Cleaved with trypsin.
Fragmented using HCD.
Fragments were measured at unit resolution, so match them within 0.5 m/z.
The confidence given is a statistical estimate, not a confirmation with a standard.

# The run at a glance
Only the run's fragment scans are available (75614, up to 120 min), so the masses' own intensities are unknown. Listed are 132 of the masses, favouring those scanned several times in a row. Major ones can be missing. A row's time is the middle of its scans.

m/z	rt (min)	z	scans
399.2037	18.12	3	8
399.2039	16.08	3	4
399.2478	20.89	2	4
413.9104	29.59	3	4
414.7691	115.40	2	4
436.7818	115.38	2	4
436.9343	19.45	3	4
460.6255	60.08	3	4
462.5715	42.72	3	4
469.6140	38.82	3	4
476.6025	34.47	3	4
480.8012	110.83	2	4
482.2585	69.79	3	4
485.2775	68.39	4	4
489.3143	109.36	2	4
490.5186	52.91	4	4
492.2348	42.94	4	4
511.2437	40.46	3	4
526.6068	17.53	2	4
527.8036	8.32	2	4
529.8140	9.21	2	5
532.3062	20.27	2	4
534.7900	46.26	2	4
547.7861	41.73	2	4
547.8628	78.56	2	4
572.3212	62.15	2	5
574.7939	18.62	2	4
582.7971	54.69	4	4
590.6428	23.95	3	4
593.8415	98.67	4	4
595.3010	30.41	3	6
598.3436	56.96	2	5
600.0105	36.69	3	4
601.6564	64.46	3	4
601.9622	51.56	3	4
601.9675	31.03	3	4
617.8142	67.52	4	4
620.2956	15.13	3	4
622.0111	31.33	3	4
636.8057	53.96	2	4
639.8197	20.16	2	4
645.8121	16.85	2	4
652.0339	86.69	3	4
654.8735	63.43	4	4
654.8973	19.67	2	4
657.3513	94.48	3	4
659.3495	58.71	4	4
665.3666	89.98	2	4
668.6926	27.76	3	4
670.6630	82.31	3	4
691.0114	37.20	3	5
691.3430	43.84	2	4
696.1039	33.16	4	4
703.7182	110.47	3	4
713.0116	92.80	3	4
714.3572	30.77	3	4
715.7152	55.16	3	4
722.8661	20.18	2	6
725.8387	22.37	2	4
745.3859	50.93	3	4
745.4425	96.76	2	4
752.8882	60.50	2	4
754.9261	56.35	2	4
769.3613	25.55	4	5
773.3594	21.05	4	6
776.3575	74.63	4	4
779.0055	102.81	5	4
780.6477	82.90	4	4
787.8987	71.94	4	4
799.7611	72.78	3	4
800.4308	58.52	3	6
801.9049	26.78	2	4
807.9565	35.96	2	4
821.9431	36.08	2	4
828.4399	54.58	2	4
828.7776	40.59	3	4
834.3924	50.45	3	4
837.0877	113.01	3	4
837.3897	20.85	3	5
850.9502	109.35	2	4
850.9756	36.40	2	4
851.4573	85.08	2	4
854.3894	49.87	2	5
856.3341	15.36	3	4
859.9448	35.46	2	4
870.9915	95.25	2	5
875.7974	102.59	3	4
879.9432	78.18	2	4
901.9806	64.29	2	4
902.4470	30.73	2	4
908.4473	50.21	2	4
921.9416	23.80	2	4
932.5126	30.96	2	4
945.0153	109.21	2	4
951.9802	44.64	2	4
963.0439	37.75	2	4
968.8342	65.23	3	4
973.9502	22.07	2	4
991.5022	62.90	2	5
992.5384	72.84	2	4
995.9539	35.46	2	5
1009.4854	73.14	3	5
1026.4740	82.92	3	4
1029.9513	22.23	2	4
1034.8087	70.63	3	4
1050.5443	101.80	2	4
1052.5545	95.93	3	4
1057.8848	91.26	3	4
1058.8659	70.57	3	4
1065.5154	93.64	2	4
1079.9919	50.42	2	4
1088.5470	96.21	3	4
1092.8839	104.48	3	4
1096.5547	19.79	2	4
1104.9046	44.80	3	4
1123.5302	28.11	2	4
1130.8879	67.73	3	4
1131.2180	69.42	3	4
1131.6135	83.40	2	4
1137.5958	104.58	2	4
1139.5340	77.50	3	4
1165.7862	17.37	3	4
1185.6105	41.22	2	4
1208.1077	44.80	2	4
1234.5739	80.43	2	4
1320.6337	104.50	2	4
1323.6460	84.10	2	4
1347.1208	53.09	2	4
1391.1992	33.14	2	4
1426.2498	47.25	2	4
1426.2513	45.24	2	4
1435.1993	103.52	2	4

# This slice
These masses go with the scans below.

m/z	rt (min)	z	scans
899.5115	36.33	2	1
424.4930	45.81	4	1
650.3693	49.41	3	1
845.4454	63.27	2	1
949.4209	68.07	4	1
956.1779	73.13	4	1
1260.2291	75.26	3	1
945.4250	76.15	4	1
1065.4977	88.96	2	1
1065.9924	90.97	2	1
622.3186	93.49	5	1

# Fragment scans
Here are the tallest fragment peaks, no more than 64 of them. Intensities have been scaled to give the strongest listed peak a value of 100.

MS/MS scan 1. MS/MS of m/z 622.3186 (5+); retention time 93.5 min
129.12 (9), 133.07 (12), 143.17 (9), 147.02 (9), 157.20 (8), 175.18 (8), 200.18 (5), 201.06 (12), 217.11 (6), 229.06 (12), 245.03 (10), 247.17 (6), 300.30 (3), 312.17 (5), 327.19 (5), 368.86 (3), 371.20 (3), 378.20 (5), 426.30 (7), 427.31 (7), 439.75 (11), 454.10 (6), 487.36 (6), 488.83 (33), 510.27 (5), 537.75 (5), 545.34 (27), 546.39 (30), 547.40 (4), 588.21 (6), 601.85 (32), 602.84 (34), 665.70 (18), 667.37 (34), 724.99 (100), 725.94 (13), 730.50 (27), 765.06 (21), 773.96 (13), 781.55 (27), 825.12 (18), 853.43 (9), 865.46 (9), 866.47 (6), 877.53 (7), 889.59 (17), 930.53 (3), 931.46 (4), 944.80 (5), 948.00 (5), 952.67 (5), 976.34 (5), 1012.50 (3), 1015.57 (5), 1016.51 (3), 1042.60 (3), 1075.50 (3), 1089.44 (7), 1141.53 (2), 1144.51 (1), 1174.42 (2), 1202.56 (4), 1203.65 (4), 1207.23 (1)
Assignment: MANHPRPGDIIQESLDELNVSLREFAR
Estimated confidence: 0.99
Next best: nothing close
Ion assignments: 175.18 = y1 | 439.75 = y7++ | 546.39 = y9++ | 602.84 = y10++ | 667.37 = y11++ | 724.99 = y12++ | 781.55 = y13++ | 825.12 = y14++ | 889.59 = y15++ | 853.43 = y22+++ | 454.10 = b4 | 976.34 = b9 | 488.83 = b9++ | 1089.44 = b10 | 545.34 = b10++ | 1202.56 = b11 | 601.85 = b11++ | 665.70 = b12++ | 730.50 = b13++ | 773.96 = b14++ | 952.67 = b17++ | 157.20 = y1-H2O | 229.06 = y2-NH3 | 765.06 = b14-H2O++ | 1203.65 = b11 M+1

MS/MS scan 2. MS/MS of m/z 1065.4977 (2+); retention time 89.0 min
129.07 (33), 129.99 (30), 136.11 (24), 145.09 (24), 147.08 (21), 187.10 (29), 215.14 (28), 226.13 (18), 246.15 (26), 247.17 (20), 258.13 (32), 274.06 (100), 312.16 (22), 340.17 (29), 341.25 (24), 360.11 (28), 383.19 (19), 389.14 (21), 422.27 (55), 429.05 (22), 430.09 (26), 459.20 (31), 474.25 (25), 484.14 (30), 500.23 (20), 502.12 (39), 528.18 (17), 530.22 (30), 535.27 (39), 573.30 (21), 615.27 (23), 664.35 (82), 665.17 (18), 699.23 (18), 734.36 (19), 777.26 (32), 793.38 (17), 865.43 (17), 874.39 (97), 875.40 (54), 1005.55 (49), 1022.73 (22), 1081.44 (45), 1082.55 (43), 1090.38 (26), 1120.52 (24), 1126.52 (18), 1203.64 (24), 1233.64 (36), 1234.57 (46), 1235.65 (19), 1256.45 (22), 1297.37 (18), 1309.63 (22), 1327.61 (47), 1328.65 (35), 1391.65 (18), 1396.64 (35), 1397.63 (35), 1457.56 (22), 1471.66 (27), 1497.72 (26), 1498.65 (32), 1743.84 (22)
Assignment: SGEIDMTYNNMPIELFQK
Estimated confidence: 0.99
Next best: nothing close
Ion assignments: 147.08 = y1 | 422.27 = y3 | 535.27 = y4 | 664.35 = y5 | 777.26 = y6 | 874.39 = y7 | 1005.55 = y8 | 1233.64 = y10 | 1396.64 = y11 | 699.23 = y11++ | 1497.72 = y12 | 1743.84 = y14 | 145.09 = b2 | 274.06 = b3 | 502.12 = b5 | 734.36 = b7 | 1256.45 = b11 | 129.07 = y1-H2O | 258.13 = y2-NH3 | 484.14 = b5-H2O | 615.27 = b6-H2O | 246.15 = a3 | 474.25 = a5 | 136.11 = Y immonium | 665.17 = y5 M+1 | 875.40 = y7 M+1 | 1397.63 = y11 M+1

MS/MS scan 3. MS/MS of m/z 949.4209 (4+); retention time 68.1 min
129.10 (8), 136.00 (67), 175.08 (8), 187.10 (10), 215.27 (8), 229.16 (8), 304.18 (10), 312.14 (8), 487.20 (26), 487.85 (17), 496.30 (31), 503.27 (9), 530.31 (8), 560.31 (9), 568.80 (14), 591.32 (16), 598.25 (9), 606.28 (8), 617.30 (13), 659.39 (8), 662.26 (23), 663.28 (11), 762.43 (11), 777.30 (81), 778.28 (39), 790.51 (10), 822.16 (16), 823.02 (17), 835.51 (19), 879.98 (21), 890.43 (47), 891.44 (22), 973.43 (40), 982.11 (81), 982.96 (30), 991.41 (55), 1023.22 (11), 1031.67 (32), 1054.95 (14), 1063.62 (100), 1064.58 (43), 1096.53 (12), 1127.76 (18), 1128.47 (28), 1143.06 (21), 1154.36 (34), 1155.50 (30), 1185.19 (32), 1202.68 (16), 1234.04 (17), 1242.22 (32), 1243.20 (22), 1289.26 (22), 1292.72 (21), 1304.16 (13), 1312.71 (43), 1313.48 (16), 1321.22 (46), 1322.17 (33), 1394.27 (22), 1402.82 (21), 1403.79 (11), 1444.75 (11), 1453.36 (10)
Assignment: REAYAADITYGTNNEYGFDYLRDNM(+15.99)AFSPEER
Estimated confidence: 0.99
Next best: nothing close
Ion assignments: 175.08 = y1 | 304.18 = y2 | 530.31 = y4 | 617.30 = y5 | 1096.53 = y9 | 879.98 = y14++ | 982.11 = y16++ | 1063.62 = y17++ | 1128.47 = y18++ | 1185.19 = y19++ | 790.51 = y19+++ | 1242.22 = y20++ | 1321.22 = y22++ | 1402.82 = y23++ | 1453.36 = y24++ | 591.32 = b5 | 662.26 = b6 | 777.30 = b7 | 890.43 = b8 | 991.41 = b9 | 496.30 = b9++ | 1154.36 = b10 | 1312.71 = b12 | 503.27 = b4-NH3 | 973.43 = b9-H2O | 129.10 = a1 | 835.51 = b15++ or y7 | 1292.72 = b22++ or y21++ | 136.00 = Y immonium | 663.28 = b6 M+1 | 778.28 = b7 M+1 | 891.44 = b8 M+1 | 1155.50 = b10 M+1

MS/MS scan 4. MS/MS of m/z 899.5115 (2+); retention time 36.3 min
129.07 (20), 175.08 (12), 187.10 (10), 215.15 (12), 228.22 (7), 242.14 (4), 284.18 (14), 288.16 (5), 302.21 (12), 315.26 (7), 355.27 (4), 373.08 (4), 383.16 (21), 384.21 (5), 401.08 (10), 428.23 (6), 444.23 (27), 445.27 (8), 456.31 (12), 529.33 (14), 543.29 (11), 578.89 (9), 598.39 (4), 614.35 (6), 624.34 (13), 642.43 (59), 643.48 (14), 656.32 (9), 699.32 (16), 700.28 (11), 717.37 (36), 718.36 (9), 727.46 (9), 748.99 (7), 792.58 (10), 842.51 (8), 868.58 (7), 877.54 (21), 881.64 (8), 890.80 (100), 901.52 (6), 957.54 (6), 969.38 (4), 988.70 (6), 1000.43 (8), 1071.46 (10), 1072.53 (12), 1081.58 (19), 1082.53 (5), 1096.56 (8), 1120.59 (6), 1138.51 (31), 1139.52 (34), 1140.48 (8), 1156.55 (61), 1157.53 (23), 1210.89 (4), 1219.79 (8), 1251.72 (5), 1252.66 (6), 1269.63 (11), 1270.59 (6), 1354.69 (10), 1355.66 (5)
Assignment: TLSVKIPAGVDTGDRIR
Estimated confidence: 0.99
Next best: nothing close
Ion assignments: 175.08 = y1 | 288.16 = y2 | 444.23 = y3 | 717.37 = y6 | 1156.55 = y11 | 578.89 = y11++ | 1269.63 = y12 | 748.99 = y14++ | 215.15 = b2 | 302.21 = b3 | 401.08 = b4 | 529.33 = b5 | 642.43 = b6 | 1081.58 = b11 | 1354.69 = b14 | 598.39 = y5-H2O | 1139.52 = y11-NH3 | 1251.72 = y12-H2O | 1252.66 = y12-NH3 | 284.18 = b3-H2O | 383.16 = b4-H2O | 624.34 = b6-H2O | 187.10 = a2 | 373.08 = a4 | 614.35 = a6 | 699.32 = y6-H2O or y13++ | 792.58 = y15++ or b8-H2O | 890.80 = parent-H2O++ | 445.27 = y3 M+1 | 643.48 = b6 M+1 | 718.36 = y6 M+1 | 1082.53 = b11 M+1 | 1140.48 = y11-NH3 M+1 | 1157.53 = y11 M+1 | 1270.59 = y12 M+1 | 1355.66 = b14 M+1

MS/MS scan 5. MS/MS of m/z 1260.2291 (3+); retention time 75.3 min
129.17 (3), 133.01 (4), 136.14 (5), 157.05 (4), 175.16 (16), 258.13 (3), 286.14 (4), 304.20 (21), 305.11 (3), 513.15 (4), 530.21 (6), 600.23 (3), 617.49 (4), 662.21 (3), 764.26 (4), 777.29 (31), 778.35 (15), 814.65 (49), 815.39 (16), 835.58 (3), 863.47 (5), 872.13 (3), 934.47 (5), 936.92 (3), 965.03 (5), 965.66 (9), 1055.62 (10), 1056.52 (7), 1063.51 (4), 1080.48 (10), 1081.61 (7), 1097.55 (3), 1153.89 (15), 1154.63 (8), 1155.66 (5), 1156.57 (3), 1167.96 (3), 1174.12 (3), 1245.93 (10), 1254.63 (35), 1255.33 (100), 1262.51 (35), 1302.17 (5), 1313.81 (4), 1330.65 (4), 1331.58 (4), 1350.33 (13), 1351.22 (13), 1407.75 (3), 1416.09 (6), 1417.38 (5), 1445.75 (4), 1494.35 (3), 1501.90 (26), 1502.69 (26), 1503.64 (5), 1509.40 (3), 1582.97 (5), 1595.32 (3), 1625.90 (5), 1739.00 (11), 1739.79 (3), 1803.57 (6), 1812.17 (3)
Against scan 3, this peptide measures about 15.99 Da lighter. Recurring here: that scan's b6, b7, b10, y1, y2 and y4. Moved by the same mass, divided by the ion's charge: scan 3's y9 to 1080.48, y14++ to 872.13, y17++ to 1055.62.
Assignment: REAYAADITYGTNNEYGFDYLRDNMAFSPEER
Estimated confidence: 0.99
Next best: nothing close
Ion assignments: 175.16 = y1 | 304.20 = y2 | 530.21 = y4 | 764.26 = y6 | 1080.48 = y9 | 814.65 = y13++ | 872.13 = y14++ | 1055.62 = y17++ | 1501.90 = y25++ | 662.21 = b6 | 777.29 = b7 | 1154.63 = b10 | 1350.33 = b23++ | 157.05 = y1-H2O | 513.15 = y4-NH3 | 600.23 = y5-NH3 | 965.03 = y16-H2O++ | 965.66 = y16-NH3++ | 1167.96 = y19-H2O++ | 129.17 = a1 | 258.13 = a2 | 1254.63 = parent-H2O+++ | 136.14 = Y immonium | 778.35 = b7 M+1 | 1081.61 = y9 M+1 | 1155.66 = b10 M+1

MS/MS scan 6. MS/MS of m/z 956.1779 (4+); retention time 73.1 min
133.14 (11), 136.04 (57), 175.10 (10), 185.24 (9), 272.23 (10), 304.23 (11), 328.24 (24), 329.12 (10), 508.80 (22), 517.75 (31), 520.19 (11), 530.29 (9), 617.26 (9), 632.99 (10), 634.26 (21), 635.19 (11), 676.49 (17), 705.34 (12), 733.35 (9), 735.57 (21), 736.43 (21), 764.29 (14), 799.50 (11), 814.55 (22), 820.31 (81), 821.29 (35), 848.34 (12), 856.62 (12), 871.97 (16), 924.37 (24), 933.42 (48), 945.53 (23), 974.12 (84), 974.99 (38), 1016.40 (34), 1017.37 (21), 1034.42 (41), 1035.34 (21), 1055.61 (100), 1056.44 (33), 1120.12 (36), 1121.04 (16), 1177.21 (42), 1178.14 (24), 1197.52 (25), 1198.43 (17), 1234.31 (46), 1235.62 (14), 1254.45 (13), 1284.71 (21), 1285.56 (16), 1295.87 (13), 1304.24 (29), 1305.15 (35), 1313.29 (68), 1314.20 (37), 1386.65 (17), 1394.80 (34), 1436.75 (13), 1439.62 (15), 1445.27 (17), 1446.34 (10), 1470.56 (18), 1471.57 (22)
Assignment: not identified

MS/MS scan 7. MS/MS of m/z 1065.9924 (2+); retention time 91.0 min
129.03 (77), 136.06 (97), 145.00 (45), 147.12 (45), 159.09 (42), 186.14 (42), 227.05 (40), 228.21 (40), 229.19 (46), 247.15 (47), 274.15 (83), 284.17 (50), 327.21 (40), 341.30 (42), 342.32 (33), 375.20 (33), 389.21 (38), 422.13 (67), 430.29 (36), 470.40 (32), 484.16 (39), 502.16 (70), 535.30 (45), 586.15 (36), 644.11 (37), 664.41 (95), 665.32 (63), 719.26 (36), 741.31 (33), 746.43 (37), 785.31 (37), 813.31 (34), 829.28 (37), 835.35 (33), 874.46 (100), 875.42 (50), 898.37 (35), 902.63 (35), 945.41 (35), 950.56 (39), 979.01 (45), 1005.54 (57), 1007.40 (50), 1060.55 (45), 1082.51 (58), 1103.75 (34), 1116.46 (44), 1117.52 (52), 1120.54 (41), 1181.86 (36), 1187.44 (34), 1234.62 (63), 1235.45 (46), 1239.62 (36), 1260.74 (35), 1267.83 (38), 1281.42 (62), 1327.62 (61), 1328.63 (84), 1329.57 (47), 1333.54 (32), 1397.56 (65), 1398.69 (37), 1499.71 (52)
Relative to scan 2, the neutral mass is about 0.99 Da heavier. Shared peaks include scan 2's b3, b5, y1, y3, y4, y5, y7 and y8.
Assignment: SGEIDMTYNN(+0.98)MPIELFQK
Estimated confidence: 0.90
Next best: nothing close
Ion assignments: 147.12 = y1 | 422.13 = y3 | 535.30 = y4 | 664.41 = y5 | 874.46 = y7 | 1005.54 = y8 | 1120.54 = y9 | 1234.62 = y10 | 1397.56 = y11 | 145.00 = b2 | 274.15 = b3 | 502.16 = b5 | 129.03 = y1-H2O | 484.16 = b5-H2O | 136.06 = Y immonium | 875.42 = y7 M+1 | 1235.45 = y10 M+1 | 1398.69 = y11 M+1

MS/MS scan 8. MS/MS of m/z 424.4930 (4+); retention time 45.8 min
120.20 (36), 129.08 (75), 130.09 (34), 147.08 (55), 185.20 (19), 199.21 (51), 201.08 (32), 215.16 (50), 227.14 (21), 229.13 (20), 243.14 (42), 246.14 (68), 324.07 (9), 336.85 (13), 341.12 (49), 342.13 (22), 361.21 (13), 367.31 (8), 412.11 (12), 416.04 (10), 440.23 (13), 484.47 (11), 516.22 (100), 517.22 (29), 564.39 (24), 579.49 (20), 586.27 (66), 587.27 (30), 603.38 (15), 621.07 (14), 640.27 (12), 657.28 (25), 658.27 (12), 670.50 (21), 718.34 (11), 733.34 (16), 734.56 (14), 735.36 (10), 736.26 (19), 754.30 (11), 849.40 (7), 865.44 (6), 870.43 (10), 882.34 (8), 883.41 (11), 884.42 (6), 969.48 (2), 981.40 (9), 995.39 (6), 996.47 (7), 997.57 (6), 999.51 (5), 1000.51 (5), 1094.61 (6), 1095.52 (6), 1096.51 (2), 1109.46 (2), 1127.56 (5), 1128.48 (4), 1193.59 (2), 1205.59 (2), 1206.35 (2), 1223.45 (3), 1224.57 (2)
Assignment: LLEVIKEHFPQDVK
Estimated confidence: 0.99
Next best: nothing close
Ion assignments: 147.08 = y1 | 246.14 = y2 | 361.21 = y3 | 586.27 = y5 | 733.34 = y6 | 367.31 = y6++ | 870.43 = y7 | 999.51 = y8 | 1127.56 = y9 | 564.39 = y9++ | 621.07 = y10++ | 670.50 = y11++ | 227.14 = b2 | 129.08 = y1-H2O | 229.13 = y2-NH3 | 981.40 = y8-H2O | 199.21 = a2 | 120.20 = F immonium | 587.27 = y5 M+1 | 1128.48 = y9 M+1

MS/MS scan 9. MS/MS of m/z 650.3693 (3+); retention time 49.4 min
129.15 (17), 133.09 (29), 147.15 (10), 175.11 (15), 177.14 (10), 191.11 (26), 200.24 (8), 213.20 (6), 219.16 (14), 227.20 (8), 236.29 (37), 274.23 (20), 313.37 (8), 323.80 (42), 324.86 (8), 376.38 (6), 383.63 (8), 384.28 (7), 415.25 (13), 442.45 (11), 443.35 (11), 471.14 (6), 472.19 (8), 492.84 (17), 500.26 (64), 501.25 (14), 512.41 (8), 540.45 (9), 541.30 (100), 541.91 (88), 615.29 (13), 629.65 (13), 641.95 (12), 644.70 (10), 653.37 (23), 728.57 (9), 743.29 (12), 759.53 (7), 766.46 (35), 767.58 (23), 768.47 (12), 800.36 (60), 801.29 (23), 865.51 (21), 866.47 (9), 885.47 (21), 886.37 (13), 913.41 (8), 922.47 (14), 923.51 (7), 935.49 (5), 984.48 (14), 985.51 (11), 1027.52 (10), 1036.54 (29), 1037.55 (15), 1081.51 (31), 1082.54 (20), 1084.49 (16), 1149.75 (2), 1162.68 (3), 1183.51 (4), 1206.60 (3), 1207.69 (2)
Assignment: (+42.01)-GVNKVILVGNLGQDPEVR
Estimated confidence: 0.70
Next best: nothing close
Ion assignments: 175.11 = y1 | 274.23 = y2 | 500.26 = y4 | 615.29 = y5 | 743.29 = y6 | 800.36 = y7 | 913.41 = y8 | 1027.52 = y9 | 1084.49 = y10 | 1183.51 = y11 | 653.37 = b6 | 766.46 = b7 | 383.63 = b7++ | 865.51 = b8 | 922.47 = b9 | 1036.54 = b10 | 1149.75 = b11 | 1206.60 = b12 | 644.70 = parent-H2O+++ | 501.25 = y4 M+1 | 801.29 = y7 M+1 | 866.47 = b8 M+1 | 923.51 = b9 M+1 | 1037.55 = b10 M+1 | 1207.69 = b12 M+1

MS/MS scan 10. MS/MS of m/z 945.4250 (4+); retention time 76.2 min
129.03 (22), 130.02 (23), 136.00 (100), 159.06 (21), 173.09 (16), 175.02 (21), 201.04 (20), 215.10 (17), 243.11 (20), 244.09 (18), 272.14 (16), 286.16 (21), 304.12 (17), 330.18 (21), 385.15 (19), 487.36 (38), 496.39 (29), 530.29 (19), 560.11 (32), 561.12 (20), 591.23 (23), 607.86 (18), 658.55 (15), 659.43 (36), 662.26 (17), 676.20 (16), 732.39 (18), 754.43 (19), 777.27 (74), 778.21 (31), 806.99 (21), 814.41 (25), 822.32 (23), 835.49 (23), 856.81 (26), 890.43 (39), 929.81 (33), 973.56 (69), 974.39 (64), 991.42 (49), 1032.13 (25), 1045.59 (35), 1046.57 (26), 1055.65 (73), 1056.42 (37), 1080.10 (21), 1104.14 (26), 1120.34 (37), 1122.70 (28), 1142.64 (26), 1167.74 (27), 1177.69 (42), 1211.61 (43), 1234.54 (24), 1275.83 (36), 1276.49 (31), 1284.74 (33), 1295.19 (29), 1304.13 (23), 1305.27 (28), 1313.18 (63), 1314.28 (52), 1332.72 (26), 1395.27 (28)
Same neutral mass as scan 5, in a different charge state. The peaks in common include that scan's b6, b7, y1, y2, y4, y13++ and y17++.
Assignment: REAYAADITYGTNNEYGFDYLRDNMAFSPEER
Estimated confidence: 0.99
Next best: nothing close
Ion assignments: 175.02 = y1 | 304.12 = y2 | 530.29 = y4 | 676.20 = y11++ | 814.41 = y13++ | 1055.65 = y17++ | 1120.34 = y18++ | 1284.74 = y21++ | 856.81 = y21+++ | 1313.18 = y22++ | 286.16 = b2 | 591.23 = b5 | 662.26 = b6 | 777.27 = b7 | 890.43 = b8 | 991.42 = b9 | 496.39 = b9++ | 1211.61 = b11 | 1304.13 = y22-H2O++ | 129.03 = a1 | 835.49 = y7 or b15++ | 973.56 = y16++ or b9-H2O | 136.00 = Y immonium | 778.21 = b7 M+1

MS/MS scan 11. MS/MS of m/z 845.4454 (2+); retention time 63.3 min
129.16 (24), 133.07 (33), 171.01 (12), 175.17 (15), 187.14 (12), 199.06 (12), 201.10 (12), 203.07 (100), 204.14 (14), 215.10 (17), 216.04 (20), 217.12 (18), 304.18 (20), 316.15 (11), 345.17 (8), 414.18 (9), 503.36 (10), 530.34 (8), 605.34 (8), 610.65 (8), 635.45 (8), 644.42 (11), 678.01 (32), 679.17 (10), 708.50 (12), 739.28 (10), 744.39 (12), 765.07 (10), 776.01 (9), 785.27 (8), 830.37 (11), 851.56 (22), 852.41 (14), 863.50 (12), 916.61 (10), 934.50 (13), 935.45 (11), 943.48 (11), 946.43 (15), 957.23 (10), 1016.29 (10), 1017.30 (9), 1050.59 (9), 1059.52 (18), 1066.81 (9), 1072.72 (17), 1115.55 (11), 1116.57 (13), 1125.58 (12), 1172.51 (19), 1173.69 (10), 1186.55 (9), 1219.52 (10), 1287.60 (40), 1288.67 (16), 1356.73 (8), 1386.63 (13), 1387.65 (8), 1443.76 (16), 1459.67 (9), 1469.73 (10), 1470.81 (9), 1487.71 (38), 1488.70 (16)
Assignment: NTEIFRGQIIDVTPS
Estimated confidence: 0.99
Next best: nothing close
Ion assignments: 203.07 = y2 | 304.18 = y3 | 744.39 = y7 | 216.04 = b2 | 345.17 = b3 | 605.34 = b5 | 946.43 = b8 | 1059.52 = b9 | 530.34 = b9++ | 1172.51 = b10 | 1287.60 = b11 | 644.42 = b11++ | 1386.63 = b12 | 1487.71 = b13 | 199.06 = b2-NH3 | 1469.73 = b13-H2O | 1173.69 = b10 M+1 | 1288.67 = b11 M+1 | 1387.65 = b12 M+1 | 1470.81 = b13-H2O M+1 | 1488.70 = b13 M+1

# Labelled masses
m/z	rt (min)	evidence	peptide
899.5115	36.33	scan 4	TLSVKIPAGVDTGDRIR
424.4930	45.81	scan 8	LLEVIKEHFPQDVK
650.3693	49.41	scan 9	(+42.01)-GVNKVILVGNLGQDPEVR (uncertain)
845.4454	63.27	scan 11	NTEIFRGQIIDVTPS
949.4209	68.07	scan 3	REAYAADITYGTNNEYGFDYLRDNM(+15.99)AFSPEER
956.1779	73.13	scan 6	no label
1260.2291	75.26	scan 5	REAYAADITYGTNNEYGFDYLRDNMAFSPEER
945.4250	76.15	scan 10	REAYAADITYGTNNEYGFDYLRDNMAFSPEER
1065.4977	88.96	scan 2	SGEIDMTYNNMPIELFQK
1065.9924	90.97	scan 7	SGEIDMTYNN(+0.98)MPIELFQK
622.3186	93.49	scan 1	MANHPRPGDIIQESLDELNVSLREFAR